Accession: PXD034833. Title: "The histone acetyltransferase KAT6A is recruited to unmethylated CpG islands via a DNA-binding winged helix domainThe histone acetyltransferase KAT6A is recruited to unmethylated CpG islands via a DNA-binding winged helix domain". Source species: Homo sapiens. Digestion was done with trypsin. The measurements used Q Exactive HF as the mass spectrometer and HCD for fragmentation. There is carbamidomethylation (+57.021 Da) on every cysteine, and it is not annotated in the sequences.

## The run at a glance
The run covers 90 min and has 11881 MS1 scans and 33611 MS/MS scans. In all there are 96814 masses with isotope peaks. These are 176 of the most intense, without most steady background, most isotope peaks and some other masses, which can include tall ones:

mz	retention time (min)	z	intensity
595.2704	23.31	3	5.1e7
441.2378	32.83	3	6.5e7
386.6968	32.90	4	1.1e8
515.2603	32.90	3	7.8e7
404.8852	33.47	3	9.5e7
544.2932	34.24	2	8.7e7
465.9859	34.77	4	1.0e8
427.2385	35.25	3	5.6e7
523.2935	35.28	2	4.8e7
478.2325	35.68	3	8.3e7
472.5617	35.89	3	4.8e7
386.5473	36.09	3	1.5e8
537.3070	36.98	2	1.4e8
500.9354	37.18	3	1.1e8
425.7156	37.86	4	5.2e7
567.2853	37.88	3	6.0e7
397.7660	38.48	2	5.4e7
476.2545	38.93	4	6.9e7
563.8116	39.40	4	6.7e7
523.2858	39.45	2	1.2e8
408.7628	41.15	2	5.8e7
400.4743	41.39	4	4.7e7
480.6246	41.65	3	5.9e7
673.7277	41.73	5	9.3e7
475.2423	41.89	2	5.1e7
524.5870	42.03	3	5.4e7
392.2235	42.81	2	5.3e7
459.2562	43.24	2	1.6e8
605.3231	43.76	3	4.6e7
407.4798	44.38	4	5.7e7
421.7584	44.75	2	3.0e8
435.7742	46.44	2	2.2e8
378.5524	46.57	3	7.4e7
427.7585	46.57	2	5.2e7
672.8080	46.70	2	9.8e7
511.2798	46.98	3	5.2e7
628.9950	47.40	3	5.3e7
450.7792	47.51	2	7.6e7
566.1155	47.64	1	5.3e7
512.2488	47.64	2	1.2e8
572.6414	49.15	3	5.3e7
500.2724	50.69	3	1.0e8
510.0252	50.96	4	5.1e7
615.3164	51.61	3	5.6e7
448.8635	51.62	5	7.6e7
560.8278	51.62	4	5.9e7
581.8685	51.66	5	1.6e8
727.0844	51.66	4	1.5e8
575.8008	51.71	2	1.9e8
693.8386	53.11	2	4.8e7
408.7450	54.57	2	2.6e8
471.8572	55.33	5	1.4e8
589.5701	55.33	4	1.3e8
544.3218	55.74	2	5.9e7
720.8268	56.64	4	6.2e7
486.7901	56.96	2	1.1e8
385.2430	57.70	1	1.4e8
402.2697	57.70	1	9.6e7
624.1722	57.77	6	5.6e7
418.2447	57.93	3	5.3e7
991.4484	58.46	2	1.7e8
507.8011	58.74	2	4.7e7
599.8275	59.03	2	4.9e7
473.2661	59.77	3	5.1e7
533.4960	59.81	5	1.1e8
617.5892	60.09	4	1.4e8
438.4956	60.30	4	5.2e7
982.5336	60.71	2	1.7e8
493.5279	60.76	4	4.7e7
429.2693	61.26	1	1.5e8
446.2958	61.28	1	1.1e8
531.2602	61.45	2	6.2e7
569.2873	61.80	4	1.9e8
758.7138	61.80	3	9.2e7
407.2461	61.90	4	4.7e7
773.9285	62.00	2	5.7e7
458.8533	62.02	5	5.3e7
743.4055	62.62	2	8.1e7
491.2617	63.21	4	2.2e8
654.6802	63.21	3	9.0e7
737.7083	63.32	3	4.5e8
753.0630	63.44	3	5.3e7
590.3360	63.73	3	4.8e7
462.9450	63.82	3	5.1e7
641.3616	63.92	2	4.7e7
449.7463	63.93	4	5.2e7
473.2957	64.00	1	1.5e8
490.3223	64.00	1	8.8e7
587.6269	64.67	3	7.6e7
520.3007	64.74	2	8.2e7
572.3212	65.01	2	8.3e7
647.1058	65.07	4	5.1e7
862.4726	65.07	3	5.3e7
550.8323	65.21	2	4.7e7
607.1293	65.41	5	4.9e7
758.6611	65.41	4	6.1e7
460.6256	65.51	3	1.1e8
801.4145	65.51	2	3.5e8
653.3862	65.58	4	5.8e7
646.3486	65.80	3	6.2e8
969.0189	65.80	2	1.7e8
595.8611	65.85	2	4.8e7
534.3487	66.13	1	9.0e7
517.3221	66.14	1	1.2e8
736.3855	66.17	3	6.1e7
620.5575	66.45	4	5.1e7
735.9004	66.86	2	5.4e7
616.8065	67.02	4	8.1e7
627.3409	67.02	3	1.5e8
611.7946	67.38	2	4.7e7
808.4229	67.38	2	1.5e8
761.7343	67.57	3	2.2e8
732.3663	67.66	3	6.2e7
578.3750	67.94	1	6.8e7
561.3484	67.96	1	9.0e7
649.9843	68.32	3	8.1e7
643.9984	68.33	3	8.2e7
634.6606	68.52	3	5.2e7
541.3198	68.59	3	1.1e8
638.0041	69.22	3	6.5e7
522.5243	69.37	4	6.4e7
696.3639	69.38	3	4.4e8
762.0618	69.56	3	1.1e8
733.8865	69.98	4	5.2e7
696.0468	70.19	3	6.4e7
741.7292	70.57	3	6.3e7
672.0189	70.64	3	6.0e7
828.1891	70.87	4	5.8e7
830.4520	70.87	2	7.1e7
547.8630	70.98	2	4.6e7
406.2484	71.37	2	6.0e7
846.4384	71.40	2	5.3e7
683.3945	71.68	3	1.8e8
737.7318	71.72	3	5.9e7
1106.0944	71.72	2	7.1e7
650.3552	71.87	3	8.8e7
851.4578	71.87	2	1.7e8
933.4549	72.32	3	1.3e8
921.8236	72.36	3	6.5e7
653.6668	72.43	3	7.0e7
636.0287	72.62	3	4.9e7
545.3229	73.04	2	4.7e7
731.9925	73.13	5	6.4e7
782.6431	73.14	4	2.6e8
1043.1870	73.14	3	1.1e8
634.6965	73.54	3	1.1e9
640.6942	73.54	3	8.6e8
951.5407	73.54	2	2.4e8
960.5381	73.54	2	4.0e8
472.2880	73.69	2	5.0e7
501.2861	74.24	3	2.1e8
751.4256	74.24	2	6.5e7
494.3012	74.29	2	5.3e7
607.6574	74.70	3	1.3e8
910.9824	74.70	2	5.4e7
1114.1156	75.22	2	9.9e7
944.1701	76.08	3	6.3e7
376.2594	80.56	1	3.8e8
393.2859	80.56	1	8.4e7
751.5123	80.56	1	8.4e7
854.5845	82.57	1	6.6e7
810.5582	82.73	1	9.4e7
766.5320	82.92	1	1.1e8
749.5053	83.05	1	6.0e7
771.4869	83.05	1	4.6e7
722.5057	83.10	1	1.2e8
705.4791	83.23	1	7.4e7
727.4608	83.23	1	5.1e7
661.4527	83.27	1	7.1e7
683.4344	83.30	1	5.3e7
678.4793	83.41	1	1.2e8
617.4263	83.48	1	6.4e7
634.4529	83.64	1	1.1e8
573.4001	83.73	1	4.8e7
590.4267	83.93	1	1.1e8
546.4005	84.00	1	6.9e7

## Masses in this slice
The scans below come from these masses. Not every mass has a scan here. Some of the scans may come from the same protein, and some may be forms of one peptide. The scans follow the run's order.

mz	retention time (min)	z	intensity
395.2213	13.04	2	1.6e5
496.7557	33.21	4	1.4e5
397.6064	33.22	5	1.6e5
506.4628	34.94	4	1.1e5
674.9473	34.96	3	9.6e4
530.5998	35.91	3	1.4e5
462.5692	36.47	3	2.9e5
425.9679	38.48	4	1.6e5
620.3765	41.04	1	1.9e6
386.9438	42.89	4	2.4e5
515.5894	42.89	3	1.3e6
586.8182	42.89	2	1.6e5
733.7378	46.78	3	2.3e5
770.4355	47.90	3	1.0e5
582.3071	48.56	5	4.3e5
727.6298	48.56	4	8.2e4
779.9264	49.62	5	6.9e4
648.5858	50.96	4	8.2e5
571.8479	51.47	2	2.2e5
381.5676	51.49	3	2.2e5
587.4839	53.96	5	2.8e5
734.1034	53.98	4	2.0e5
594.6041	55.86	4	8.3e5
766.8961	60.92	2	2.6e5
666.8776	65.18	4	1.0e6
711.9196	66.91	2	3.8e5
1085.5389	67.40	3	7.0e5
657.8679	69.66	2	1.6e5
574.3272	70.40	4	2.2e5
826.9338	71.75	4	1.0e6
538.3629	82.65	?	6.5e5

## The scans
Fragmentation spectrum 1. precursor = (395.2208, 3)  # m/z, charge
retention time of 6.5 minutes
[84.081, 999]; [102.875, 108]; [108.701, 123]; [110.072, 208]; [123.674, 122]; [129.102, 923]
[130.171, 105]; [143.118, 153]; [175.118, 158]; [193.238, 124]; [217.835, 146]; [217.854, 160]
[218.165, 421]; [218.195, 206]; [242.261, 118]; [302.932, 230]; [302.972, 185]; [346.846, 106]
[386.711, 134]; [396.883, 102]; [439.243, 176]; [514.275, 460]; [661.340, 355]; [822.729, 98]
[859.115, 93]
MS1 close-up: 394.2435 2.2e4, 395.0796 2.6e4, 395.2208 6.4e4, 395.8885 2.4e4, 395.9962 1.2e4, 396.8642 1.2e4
What it could be: unknown

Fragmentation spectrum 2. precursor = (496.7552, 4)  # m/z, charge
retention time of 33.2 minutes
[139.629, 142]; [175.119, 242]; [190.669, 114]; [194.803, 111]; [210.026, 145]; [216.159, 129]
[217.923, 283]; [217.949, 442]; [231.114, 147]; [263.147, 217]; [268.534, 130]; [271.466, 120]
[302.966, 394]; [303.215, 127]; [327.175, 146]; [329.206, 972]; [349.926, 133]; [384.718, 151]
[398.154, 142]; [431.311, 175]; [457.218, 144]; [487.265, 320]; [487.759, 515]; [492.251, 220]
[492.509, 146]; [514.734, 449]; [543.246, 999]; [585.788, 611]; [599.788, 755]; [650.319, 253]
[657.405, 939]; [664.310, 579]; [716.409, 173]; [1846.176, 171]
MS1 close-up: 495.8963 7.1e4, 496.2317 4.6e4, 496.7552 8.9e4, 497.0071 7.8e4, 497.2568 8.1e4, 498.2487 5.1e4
What it could be:
1) RRPDQMEDGLEPEKKR (firm)
From: Kinesin-like protein KIFC1 (KIFC1, Q9BW19)
Marked peaks:
175.119,y1
216.159,y3^2
263.147,b4^2
303.215,y2
327.175,b5^2
329.206,y5^2
384.718,y6-H2O^2
431.311,y3
457.218,b7^2
492.251,parent-H2O^4
514.734,b8^2
543.246,b9^2
599.788,b10^2
657.405,y5
664.310,b11^2

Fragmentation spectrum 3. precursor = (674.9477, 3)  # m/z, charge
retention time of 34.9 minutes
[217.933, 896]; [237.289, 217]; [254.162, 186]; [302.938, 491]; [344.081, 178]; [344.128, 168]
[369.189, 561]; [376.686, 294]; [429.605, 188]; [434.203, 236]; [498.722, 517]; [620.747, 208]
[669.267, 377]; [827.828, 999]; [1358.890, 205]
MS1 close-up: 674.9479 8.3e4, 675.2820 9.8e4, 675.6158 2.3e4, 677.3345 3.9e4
What it could be:
1) RPDPDSDEDEDYERER (good)
From: Splicing factor 45 (RBM17, Q96I25)
Marked peaks:
254.162,b2
369.189,b3
376.686,y5^2
434.203,y6^2
498.722,y7^2
620.747,y9^2
669.267,parent-NH3^3
827.828,y13^2

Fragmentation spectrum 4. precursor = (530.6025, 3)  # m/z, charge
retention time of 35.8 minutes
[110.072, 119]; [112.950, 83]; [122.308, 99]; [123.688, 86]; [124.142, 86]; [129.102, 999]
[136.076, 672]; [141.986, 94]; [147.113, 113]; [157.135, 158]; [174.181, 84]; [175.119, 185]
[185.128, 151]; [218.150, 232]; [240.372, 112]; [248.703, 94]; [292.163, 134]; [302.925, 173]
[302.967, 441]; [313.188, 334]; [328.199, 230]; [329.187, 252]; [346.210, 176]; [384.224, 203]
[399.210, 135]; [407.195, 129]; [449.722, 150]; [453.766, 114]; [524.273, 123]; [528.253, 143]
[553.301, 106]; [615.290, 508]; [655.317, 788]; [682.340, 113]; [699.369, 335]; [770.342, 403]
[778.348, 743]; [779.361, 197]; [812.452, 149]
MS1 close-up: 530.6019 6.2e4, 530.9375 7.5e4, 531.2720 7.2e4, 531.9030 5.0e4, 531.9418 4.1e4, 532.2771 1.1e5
What it could be:
1) KVVENEIYSESHR (firm)
From: RCC1-like G exchanging factor-like protein (RCC1L, Q96I51)
Marked peaks:
110.072,imm H
136.076,imm Y
175.119,y1
399.210,y3
528.253,y4
553.301,b5-NH3
615.290,y5
682.340,b6-NH3
699.369,b6
778.348,y6
812.452,b7

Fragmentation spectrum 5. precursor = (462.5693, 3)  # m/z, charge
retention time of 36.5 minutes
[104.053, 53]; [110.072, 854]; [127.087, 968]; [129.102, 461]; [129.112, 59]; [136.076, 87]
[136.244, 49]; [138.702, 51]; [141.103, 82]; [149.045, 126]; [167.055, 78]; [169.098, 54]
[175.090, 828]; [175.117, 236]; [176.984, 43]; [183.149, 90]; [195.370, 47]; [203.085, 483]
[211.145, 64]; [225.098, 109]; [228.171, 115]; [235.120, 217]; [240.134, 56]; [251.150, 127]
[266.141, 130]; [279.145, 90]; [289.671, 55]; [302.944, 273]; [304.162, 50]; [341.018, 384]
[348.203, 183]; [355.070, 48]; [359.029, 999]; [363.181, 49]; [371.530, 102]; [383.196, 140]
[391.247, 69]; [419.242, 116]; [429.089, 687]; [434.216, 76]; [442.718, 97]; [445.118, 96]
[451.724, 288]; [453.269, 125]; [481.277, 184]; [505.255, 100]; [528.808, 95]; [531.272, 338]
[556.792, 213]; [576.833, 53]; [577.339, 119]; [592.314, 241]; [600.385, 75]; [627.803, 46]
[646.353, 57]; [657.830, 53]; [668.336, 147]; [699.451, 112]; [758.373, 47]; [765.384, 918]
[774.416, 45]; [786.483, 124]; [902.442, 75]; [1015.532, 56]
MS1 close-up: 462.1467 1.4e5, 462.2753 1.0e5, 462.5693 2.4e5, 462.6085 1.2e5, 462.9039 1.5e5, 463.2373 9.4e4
What it could be:
1) AMAPLHPHPAGMR (firm)
From: Polymerase delta-interacting protein 3 (POLDIP3, Q9BY77)
Marked peaks:
104.053,imm M
110.072,imm H
129.112,imm R
141.103,int. AP-CO
169.098,int. AP
175.090,a2
175.117,y1
183.149,int. PL-CO
203.085,b2
211.145,int. PL
235.120,int. HP
251.150,int. LH
266.141,y5^2
348.203,int. PLH
363.181,y3
371.530,y10^3
383.196,y7^2
419.242,int. APLH
434.216,y4
451.724,y8^2
531.272,y5
556.792,y10^2
592.314,y11^2
657.830,y12^2
668.336,y6
765.384,y7
902.442,y8
1015.532,y9

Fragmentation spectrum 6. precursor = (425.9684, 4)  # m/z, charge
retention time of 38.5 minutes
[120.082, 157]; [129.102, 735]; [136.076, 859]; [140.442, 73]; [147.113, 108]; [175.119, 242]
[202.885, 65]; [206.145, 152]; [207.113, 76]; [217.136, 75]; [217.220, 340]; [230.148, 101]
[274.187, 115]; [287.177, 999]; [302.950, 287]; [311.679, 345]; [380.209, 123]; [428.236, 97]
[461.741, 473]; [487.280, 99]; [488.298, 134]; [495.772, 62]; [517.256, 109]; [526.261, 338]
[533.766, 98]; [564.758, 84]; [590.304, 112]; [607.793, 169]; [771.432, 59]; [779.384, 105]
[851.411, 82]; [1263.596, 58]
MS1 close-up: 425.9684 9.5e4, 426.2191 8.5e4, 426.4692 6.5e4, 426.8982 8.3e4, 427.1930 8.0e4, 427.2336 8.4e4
What it could be:
1) RKMAYEYADERLR (firm)
From: Small ribosomal subunit protein uS14m (MRPS14, O60783)
Marked peaks:
136.076,imm Y
175.119,y1
287.177,y4^2
380.209,y6^2
461.741,y7^2
487.280,b4
517.256,y8-H2O^2
526.261,y8^2
564.758,b9^2
607.793,y9^2
779.384,b6

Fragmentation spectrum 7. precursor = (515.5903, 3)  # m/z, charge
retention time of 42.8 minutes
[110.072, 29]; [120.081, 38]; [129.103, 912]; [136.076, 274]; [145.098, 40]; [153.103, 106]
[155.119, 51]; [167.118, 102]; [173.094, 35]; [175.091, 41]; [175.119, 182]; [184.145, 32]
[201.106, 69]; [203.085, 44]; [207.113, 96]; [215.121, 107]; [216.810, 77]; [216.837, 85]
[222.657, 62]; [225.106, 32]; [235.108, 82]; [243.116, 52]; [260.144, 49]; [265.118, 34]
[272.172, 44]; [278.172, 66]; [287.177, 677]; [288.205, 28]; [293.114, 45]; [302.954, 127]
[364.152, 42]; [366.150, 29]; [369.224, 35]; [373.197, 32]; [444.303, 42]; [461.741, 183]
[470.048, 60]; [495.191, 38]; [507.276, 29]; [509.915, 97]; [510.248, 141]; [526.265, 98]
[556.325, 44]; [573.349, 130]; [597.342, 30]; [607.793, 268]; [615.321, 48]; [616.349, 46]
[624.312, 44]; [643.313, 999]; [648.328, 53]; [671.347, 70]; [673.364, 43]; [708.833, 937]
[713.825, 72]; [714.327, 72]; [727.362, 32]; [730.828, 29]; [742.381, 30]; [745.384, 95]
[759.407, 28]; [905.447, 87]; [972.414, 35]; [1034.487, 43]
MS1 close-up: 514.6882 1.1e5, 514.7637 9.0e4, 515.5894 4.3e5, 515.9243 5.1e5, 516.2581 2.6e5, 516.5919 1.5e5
Against scan 6, this peptide measures about 156.10 Da lighter. Shared peaks include scan 6's y1, y4^2, y7^2, y8^2 and y9^2.
What it could be:
1) KMAYEYADERLR (firm)
From: Small ribosomal subunit protein uS14m (MRPS14, O60783)
Marked peaks:
136.076,imm Y
175.091,int. MA-CO
175.119,y1
203.085,int. MA
207.113,int. AY-CO
222.657,y3^2
235.108,int. AY
243.116,b2-NH3
260.144,b2
265.118,int. YE-CO
278.172,y4-H2O^2
287.177,y4^2
288.205,y2
293.114,int. YE
364.152,int. AYE
366.150,int. MAY
444.303,y3
461.741,y7^2
495.191,int. MAYE
509.915,parent-NH3^3
510.248,parent-NH3^3 13C
526.265,y8^2
556.325,y4-NH3
573.349,y4
607.793,y9^2
643.313,y10^2
671.347,y5-NH3
708.833,y11^2
742.381,y6-NH3
759.407,y6
905.447,y7-NH3
972.414,b8
1034.487,y8-NH3

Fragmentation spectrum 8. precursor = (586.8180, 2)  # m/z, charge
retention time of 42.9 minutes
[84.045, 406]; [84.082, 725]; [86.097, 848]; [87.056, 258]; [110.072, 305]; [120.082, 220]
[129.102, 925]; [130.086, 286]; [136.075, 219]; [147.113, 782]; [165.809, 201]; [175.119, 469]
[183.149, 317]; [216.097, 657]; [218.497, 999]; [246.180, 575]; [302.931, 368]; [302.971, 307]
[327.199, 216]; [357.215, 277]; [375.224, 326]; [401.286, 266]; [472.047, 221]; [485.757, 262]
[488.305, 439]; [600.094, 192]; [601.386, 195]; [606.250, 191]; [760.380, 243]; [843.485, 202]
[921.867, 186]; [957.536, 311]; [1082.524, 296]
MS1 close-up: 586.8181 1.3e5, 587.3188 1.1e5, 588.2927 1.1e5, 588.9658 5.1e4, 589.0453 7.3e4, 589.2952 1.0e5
What it could be:
1) TNNNQILEVK (firm)
From: Protein AF-9 (MLLT3, P42568)
Marked peaks:
84.045,imm E-H2O
84.082,imm K-NH3
86.097,imm L/I
87.056,imm N
129.102,y1-H2O
130.086,y1-NH3
147.113,y1
216.097,b2
246.180,y2
357.215,y3-H2O
375.224,y3
488.305,y4
601.386,y5
843.485,y7
957.536,y8

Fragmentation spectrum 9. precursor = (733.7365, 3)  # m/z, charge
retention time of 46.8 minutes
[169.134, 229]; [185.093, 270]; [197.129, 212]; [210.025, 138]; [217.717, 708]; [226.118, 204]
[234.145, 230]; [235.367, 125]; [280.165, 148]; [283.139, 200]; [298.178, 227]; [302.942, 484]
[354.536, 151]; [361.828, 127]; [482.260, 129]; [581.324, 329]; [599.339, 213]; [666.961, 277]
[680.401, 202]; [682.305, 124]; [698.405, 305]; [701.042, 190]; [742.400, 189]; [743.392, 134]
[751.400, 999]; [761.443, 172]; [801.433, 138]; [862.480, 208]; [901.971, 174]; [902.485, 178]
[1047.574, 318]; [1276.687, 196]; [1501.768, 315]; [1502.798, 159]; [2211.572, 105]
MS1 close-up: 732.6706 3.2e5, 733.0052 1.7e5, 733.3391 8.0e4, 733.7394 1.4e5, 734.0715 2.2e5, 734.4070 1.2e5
What it could be:
1) VPSLTTVPQTQGQTTAQKVSK (good)
From: Kinesin-like protein KIFC1 (KIFC1, Q9BW19)
Marked peaks:
169.134,a2
185.093,int. PS
197.129,b2
226.118,int. PQ
234.145,y2
280.165,int. PSL-H2O
298.178,int. PSL
581.324,b6-H2O
599.339,b6
680.401,b7-H2O
698.405,b7
742.400,y14-H2O^2
751.400,y14^2
761.443,y7
901.971,y17^2
1047.574,y10
1276.687,y12
1501.768,y14

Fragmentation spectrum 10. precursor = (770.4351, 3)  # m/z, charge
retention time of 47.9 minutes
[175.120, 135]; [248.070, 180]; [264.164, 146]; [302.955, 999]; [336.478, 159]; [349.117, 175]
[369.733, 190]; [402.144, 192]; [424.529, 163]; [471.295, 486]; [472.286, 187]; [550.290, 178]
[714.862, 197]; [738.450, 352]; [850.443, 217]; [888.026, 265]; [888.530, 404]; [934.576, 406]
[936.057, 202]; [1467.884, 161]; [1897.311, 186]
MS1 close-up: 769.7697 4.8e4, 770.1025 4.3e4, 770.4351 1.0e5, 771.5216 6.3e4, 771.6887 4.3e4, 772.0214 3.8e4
What it could be:
1) CSTAIATGLKNQKPVPAVPVQK as its M+2 isotope (good)
From: Kinesin-like protein KIFC1 (KIFC1, Q9BW19)
Marked peaks:
248.070,b2
349.117,b3
369.733,y7^2
402.144,b4-H2O
471.295,y4
550.290,b11-H2O^2
738.450,y7
888.026,y17^2
888.530,y17^2 13C
934.576,y9
936.057,y18-NH3^2

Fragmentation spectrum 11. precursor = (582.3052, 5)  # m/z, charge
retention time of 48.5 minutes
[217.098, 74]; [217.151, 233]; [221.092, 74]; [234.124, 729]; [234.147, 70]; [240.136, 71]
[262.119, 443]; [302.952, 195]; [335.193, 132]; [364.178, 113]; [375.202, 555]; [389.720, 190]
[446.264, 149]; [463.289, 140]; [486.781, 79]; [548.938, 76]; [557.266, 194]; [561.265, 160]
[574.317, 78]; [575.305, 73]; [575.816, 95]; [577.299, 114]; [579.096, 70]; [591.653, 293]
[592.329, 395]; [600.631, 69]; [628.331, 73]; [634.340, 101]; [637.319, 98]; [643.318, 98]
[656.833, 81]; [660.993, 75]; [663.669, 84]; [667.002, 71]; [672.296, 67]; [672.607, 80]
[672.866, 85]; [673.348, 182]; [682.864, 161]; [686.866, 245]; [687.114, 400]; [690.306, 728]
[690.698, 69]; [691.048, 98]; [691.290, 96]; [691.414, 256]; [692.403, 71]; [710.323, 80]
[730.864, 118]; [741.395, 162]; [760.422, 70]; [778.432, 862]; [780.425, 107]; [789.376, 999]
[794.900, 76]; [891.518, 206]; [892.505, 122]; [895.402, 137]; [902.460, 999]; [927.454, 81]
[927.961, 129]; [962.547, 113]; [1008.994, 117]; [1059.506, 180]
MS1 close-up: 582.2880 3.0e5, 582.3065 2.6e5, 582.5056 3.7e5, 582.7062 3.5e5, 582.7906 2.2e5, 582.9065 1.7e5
What it could be:
1) YGFREGQGLGKHEQGLSTALSVEKTSK (firm)
From: Splicing factor 45 (RBM17, Q96I25)
Marked peaks:
221.092,b2
234.147,y2
335.193,y3
389.720,y7^2
446.264,y8^2
463.289,y4
548.938,b15^3
574.317,y5-H2O
575.305,y5-NH3
575.816,y11^2
592.329,y5
656.833,b12-H2O^2
690.698,y20^3
710.323,b6
760.422,y7-H2O
778.432,y7
780.425,y15-H2O^2
891.518,y8
895.402,b8
962.547,y9
1008.994,b19^2
Probable co-eluting peptide: NFLVEEEQR, charge 2, m/z 582.29; its peaks: b2 262.119, b3 375.202, y4 561.265, y5 690.306, y6 789.376, y7 902.460

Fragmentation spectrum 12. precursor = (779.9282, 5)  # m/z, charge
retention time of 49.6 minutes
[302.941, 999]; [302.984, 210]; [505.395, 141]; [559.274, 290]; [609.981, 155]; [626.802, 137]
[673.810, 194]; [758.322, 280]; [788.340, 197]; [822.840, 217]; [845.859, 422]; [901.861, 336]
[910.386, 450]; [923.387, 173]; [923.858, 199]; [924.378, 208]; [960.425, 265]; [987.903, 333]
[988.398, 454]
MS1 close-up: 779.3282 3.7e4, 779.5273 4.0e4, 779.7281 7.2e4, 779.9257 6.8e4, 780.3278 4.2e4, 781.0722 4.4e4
What it could be:
1) SIMKDLHSDDNEEESDEVEDNDNDSEMERPVNR as its M+3 isotope (tentative)
2) SIMKDLHSDDN[Deamidated]EEESDEVEDNDNDSEMERPVNR as its M+2 isotope (speculative)
From: Protein AF-9 (MLLT3, P42568), if the peptide is right
Marked peaks under the best match:
559.274,y9^2
673.810,y11^2
788.340,y13^2
845.859,y14^2
901.861,y15-NH3^2
910.386,y15^2
923.387,b16^2
987.903,b17^2
988.398,b17^2 13C

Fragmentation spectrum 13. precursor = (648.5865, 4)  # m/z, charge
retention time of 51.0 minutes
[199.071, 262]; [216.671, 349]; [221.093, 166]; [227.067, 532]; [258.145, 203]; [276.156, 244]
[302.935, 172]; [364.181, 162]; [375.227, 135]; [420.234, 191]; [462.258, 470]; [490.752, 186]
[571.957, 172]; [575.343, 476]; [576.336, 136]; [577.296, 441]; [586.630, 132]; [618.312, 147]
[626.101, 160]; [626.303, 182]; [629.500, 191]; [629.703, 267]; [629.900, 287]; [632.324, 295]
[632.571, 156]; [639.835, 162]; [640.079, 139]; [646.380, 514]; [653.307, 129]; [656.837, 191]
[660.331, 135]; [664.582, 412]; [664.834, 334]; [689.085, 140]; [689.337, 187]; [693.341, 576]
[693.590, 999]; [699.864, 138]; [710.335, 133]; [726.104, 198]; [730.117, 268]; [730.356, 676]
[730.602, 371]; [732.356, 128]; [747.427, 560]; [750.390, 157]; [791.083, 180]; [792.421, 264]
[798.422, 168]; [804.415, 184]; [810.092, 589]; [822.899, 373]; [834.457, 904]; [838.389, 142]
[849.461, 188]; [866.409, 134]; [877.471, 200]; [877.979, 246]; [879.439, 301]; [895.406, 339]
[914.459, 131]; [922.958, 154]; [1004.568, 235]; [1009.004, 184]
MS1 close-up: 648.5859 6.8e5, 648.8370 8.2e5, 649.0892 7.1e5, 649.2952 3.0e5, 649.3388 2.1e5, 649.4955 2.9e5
Against scan 11, this peptide measures about 316.17 Da lighter. Shared peaks include scan 11's b2, b6, b8 and b19^2. Shifted by that mass: scan 11's y5 to 276.156 (y2 here), y7 to 462.258 (y4 here), y8 to 575.343 (y5 here), y9 to 646.380 (y6 here).
What it could be:
1) YGFREGQGLGKHEQGLSTALSVEK (firm)
From: Splicing factor 45 (RBM17, Q96I25)
Marked peaks:
221.093,b2
258.145,y2-H2O
276.156,y2
375.227,y3
462.258,y4
575.343,y5
586.630,b16^3
646.380,y6
653.307,b5
656.837,b12-H2O^2
699.864,y13^2
710.335,b6
730.356,b13^2
747.427,y7
791.083,y22^3
792.421,y15^2
810.092,y23^3
822.899,b15^2
834.457,y8
838.389,b7
877.471,y17^2
877.979,y17^2 13C
879.439,b16^2
895.406,b8
914.459,b17-NH3^2
922.958,b17^2
1004.568,y10
1009.004,b19^2

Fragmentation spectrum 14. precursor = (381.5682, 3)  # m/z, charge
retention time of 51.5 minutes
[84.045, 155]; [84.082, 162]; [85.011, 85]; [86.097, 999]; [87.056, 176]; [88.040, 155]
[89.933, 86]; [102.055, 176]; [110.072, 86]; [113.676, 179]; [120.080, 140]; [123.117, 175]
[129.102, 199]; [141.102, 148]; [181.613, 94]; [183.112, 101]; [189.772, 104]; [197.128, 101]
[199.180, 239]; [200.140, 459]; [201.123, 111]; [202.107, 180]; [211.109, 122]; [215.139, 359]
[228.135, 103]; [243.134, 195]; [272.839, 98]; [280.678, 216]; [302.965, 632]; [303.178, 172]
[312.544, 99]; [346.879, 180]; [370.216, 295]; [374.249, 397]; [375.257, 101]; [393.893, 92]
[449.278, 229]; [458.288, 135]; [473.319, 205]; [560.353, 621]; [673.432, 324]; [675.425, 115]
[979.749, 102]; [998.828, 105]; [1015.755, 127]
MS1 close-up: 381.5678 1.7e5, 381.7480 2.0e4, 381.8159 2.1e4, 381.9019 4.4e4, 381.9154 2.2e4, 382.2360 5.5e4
What it could be:
1) NLELLSVARK (firm)
From: Large ribosomal subunit protein uL18m (MRPL18, Q9H0U6)
Marked peaks:
84.045,imm E-H2O
84.082,imm K-NH3
86.097,imm L/I
87.056,a1
102.055,imm E
129.102,y1-H2O
183.112,int. LS-H2O
200.140,a2
201.123,int. LS
211.109,b2-NH3
215.139,int. LE-CO
228.135,b2
243.134,int. LE
280.678,y5^2
374.249,y3
449.278,y8-H2O^2
458.288,y8^2
473.319,y4
560.353,y5
673.432,y6

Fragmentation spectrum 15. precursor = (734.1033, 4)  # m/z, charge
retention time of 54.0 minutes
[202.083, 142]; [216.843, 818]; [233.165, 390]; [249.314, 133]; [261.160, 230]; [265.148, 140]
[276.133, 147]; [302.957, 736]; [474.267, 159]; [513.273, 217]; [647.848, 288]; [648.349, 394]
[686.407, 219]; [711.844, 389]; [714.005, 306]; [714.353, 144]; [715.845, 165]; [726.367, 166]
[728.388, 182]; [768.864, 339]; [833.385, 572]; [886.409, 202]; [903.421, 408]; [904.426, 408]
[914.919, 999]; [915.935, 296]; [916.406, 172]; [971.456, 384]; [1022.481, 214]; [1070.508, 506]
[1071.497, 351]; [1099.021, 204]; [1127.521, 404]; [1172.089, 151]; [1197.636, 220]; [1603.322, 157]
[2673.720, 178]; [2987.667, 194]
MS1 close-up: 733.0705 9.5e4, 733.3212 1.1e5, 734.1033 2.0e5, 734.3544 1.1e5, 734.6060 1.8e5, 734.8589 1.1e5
What it could be:
1) IFQGSFGGPTLYENPHYQSPNMHRR (good)
From: Ribosome biogenesis protein BRX1 homolog (BRIX1, Q8TDN6)
Marked peaks:
233.165,a2
261.160,b2
276.133,int. FQ
711.844,y11^2
714.005,y17^3
768.864,y12^2
833.385,y13^2
914.919,y14^2
971.456,y15^2
1070.508,y17^2
1099.021,y18^2
1127.521,y19^2

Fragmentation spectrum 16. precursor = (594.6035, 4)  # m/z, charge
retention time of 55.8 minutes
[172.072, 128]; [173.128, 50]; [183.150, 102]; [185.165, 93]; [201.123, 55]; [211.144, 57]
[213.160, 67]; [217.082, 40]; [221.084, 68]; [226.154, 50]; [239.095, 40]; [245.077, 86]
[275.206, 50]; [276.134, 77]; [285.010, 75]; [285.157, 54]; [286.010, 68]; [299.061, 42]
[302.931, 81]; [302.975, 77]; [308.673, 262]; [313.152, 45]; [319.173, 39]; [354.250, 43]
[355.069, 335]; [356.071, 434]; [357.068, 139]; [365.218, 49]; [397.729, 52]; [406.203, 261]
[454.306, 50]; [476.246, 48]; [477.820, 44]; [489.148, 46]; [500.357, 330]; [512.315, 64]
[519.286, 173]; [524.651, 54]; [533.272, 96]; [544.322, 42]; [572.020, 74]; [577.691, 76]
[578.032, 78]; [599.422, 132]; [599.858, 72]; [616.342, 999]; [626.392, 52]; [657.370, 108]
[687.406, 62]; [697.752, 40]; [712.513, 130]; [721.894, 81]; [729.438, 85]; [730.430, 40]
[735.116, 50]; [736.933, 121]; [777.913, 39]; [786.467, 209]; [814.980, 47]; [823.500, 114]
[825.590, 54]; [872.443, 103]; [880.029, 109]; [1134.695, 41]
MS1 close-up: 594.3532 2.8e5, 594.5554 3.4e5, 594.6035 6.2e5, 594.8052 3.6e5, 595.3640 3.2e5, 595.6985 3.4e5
What it could be:
1) GNIELKRPLIKAPSQLPLSGSR as its M+1 isotope (good)
From: Kinesin-like protein KIFC1 (KIFC1, Q9BW19)
Marked peaks:
172.072,b2
285.157,b3
308.673,y6^2
313.152,int. PSQ
319.173,y3
365.218,y7^2
397.729,b7-NH3^2
406.203,y4
519.286,y5
616.342,y6
729.438,y7
735.116,y20^3
814.980,b15-NH3^2
823.500,b15^2
880.029,b16^2
1134.695,b10

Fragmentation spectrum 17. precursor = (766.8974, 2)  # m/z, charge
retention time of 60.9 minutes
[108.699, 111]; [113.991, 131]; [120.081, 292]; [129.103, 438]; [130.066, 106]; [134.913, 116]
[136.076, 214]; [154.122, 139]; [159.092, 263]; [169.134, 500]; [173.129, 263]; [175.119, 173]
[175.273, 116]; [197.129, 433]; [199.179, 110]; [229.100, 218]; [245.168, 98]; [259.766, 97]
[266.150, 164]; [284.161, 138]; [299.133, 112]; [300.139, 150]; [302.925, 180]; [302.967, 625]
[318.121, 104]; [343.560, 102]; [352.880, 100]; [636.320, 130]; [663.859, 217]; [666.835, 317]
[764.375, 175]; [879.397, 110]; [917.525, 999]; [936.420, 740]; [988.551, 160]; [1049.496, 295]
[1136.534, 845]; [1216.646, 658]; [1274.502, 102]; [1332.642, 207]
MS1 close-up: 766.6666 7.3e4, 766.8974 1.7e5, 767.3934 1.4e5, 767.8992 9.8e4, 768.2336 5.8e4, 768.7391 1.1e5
What it could be:
1) TSQPMAPGVFLTQR (fair)
From: Lysine-specific demethylase PHF2 (PHF2, O75151), if the peptide is right
Marked peaks:
120.081,imm F
175.119,y1
299.133,b3-H2O
300.139,int. PMA
663.859,y12-H2O^2
917.525,y8
988.551,y9
1216.646,y11

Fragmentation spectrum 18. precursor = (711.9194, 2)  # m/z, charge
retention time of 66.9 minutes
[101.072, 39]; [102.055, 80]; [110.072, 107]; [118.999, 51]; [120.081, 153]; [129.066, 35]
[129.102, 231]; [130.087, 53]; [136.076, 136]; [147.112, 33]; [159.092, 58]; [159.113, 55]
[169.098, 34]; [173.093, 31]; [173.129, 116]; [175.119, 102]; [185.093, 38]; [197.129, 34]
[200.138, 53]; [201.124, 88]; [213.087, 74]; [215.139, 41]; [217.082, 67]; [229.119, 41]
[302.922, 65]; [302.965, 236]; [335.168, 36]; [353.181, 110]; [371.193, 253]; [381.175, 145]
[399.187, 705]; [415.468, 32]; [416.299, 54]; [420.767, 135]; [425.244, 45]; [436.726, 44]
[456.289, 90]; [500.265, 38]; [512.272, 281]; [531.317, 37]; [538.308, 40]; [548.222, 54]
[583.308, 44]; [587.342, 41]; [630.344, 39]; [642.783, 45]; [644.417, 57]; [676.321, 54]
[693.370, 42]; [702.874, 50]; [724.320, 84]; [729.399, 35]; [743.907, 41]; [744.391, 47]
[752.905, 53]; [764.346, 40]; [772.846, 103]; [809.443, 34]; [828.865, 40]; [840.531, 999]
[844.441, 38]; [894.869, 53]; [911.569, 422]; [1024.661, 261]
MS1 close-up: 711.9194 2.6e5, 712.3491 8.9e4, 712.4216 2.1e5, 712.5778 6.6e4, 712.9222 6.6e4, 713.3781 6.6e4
What it could be:
1) [Gln->pyro-Glu]-QSTVLAPVIDLKR (firm)
From: Splicing factor 45 (RBM17, Q96I25)
Marked peaks:
101.072,imm Q
169.098,int. AP
173.129,int. TV-CO
175.119,y1
197.129,int. PV
201.124,int. TV
229.119,int. ID
371.193,a4
381.175,b4-H2O
399.187,b4
416.299,y3
420.767,y7^2
456.289,y8^2
512.272,b5
583.308,b6
644.417,y5
840.531,y7
911.569,y8
1024.661,y9

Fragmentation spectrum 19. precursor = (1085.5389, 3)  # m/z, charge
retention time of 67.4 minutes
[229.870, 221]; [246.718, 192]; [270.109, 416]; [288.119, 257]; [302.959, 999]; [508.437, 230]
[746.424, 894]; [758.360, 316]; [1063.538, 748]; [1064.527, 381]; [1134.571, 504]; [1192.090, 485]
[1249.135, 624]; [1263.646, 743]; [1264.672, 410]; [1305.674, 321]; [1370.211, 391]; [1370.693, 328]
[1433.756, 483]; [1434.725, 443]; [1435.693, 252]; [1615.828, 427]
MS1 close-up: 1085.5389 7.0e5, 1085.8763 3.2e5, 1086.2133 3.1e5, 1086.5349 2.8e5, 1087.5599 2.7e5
What it could be: unassigned

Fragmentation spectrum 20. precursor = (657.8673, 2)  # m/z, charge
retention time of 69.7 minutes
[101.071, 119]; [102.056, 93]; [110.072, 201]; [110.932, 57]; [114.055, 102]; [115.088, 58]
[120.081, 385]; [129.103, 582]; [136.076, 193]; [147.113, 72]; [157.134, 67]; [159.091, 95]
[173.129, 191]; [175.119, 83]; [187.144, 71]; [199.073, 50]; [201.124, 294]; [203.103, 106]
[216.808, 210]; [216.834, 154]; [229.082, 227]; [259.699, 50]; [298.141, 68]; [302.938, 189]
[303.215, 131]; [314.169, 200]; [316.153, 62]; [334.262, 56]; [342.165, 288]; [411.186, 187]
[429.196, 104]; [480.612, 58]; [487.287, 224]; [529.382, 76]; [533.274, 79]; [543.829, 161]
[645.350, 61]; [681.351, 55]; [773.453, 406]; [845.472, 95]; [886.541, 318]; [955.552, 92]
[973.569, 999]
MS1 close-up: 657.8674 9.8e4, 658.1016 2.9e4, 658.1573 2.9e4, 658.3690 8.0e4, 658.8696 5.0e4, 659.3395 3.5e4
What it could be:
1) [Acetyl]-ADISLDELIRK (firm)
From: Polymerase delta-interacting protein 3 (POLDIP3, Q9BY77)
Marked peaks:
102.056,imm E
114.055,b1
129.103,y1-H2O
147.113,y1
173.129,int. IS-CO
201.124,int. IS
229.082,b2
298.141,int. DIS-H2O
303.215,y2
314.169,a3
316.153,int. DIS
342.165,b3
411.186,b4-H2O
429.196,b4
487.287,y8^2
529.382,y4
543.829,y9^2
773.453,y6
886.541,y7
955.552,y8-H2O
973.569,y8

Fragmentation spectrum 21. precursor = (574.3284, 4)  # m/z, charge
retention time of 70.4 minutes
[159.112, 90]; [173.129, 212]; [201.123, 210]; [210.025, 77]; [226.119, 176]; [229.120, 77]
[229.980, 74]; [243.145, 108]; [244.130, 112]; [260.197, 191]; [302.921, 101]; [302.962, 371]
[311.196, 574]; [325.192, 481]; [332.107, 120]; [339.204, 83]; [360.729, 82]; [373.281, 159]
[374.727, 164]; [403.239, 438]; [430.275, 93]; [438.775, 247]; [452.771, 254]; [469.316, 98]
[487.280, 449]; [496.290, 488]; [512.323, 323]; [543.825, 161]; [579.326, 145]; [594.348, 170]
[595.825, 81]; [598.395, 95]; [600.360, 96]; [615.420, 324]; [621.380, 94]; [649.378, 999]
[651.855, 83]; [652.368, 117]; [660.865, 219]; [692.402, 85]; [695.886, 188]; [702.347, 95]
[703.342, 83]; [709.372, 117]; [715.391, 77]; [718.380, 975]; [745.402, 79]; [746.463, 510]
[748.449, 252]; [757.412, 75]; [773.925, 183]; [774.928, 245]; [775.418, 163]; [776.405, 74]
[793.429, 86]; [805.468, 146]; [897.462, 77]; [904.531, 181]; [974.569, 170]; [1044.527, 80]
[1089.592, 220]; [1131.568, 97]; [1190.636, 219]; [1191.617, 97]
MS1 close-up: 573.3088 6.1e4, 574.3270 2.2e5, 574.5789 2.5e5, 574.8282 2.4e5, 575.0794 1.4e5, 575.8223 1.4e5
What it could be:
1) LRLEHVGVSLTDDLMNKLLK (firm)
From: FAST kinase domain-containing protein 5, mitochondrial (FASTKD5, Q7L8L6)
Marked peaks:
173.129,int. SL-CO
201.123,int. SL
226.119,int. GVS-H2O
229.120,int. DL
243.145,int. NK
244.130,int. GVS
260.197,y2
325.192,b5^2
332.107,int. TDD
373.281,y3
374.727,b6^2
403.239,b7^2
430.275,y7^2
452.771,b8^2
469.316,int. NKLL
487.280,b9-H2O^2
496.290,b9^2
512.323,b4
543.825,b10-H2O^2
594.348,b11-H2O^2
595.825,y10^2
598.395,y5-NH3
615.420,y5
621.380,a5
649.378,b5
651.855,b12-H2O^2
652.368,y11^2
660.865,b12^2
695.886,y12^2
709.372,b13-H2O^2
718.380,b13^2
746.463,y6
748.449,b6
773.925,y14^2
774.928,b14^2
805.468,b7
897.462,b16^2
904.531,b8
974.569,y8
1089.592,y9
1190.636,y10

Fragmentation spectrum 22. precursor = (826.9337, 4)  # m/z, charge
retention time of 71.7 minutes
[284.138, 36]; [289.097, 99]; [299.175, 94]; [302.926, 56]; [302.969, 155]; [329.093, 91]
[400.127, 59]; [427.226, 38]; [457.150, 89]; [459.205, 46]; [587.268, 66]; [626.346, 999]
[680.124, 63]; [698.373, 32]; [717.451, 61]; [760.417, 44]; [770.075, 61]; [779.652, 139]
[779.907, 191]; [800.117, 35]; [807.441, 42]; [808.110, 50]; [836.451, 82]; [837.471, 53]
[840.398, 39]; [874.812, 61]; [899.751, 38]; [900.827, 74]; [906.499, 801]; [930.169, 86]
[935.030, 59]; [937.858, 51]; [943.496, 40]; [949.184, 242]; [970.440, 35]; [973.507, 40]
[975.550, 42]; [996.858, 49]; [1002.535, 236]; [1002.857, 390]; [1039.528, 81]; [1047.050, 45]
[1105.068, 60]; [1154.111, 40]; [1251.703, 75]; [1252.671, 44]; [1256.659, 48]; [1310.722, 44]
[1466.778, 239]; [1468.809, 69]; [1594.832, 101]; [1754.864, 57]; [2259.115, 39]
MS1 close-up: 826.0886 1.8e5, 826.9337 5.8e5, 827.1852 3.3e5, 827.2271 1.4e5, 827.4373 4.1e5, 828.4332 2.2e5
What it could be:
1) GLQCGAPLSLVDLAGSERLDPGLALGPGERER as its M+1 isotope (good)
From: Kinesin-like protein KIFC1 (KIFC1, Q9BW19)
Marked peaks:
289.097,int. QC
299.175,b3
459.205,b4
587.268,b6
626.346,y12^2
698.373,y20^3
807.441,y23^3
836.451,y24^3
906.499,y26^3
930.169,y27^3
949.184,y28^3
1002.535,y29^3
1047.050,y20^2
1154.111,y22^2
1251.703,y12
1252.671,b25^2
1310.722,y25^2

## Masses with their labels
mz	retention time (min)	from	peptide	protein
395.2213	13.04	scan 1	no label	-
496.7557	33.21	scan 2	RRPDQMEDGLEPEKKR	KIFC1
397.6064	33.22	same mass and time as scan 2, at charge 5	RRPDQMEDGLEPEKKR	KIFC1
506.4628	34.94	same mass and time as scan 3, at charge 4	RPDPDSDEDEDYERER	RBM17
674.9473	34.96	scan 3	RPDPDSDEDEDYERER	RBM17
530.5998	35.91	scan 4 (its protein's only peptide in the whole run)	KVVENEIYSESHR	RCC1L (rests on one peptide)
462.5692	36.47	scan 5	AMAPLHPHPAGMR	POLDIP3
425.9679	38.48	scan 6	RKMAYEYADERLR	MRPS14
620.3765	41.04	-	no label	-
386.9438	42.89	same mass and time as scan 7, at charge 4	KMAYEYADERLR	MRPS14
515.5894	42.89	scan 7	KMAYEYADERLR	MRPS14
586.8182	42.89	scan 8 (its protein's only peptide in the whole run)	TNNNQILEVK	MLLT3 (rests on one peptide)
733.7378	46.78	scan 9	VPSLTTVPQTQGQTTAQKVSK	KIFC1
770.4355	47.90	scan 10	CSTAIATGLKNQKPVPAVPVQK as its M+2 isotope	KIFC1
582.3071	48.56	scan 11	YGFREGQGLGKHEQGLSTALSVEKTSK	RBM17
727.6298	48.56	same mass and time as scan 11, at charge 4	YGFREGQGLGKHEQGLSTALSVEKTSK	RBM17
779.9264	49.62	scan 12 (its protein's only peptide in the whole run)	SIMKDLHSDDNEEESDEVEDNDNDSEMERPVNR as its M+3 isotope (uncertain)	MLLT3, if the peptide is right (rests on one peptide)
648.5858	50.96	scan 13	YGFREGQGLGKHEQGLSTALSVEK	RBM17
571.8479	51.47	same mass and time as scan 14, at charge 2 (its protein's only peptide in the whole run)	NLELLSVARK	MRPL18 (rests on one peptide)
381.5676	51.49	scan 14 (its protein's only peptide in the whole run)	NLELLSVARK	MRPL18 (rests on one peptide)
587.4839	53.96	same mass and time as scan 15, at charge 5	IFQGSFGGPTLYENPHYQSPNMHRR	BRIX1
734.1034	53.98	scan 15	IFQGSFGGPTLYENPHYQSPNMHRR	BRIX1
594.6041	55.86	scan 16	GNIELKRPLIKAPSQLPLSGSR as its M+1 isotope	KIFC1
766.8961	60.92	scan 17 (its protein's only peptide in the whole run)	TSQPMAPGVFLTQR (uncertain)	PHF2, if the peptide is right (rests on one peptide)
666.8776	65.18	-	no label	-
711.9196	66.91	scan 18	[Gln->pyro-Glu]-QSTVLAPVIDLKR	RBM17
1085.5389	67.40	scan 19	no label	-
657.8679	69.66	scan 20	[Acetyl]-ADISLDELIRK	POLDIP3
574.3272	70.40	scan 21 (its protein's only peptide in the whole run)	LRLEHVGVSLTDDLMNKLLK	FASTKD5 (rests on one peptide)
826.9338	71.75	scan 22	GLQCGAPLSLVDLAGSERLDPGLALGPGERER as its M+1 isotope	KIFC1
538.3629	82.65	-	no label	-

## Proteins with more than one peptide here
- Scans 2, 9, 10, 16 and 22: 5 peptides of Kinesin-like protein KIFC1 (KIFC1, Q9BW19). These scans cover residues 13-34, 37-52, 69-89, 95-116 and 554-585 of its 673 residues.
- Scans 3, 11, 13 and 18: 4 peptides of Splicing factor 45 (RBM17, Q96I25). These scans cover residues 47-59, 150-165 and 246-272 of its 401 residues.
- Scans 5 and 20: 2 peptides of Polymerase delta-interacting protein 3 (POLDIP3, Q9BY77). These scans cover residues 2-12 and 156-168 of its 421 residues.
- Scans 6 and 7: 2 peptides of Small ribosomal subunit protein uS14m (MRPS14, O60783). These scans cover residues 41-53 of its 128 residues.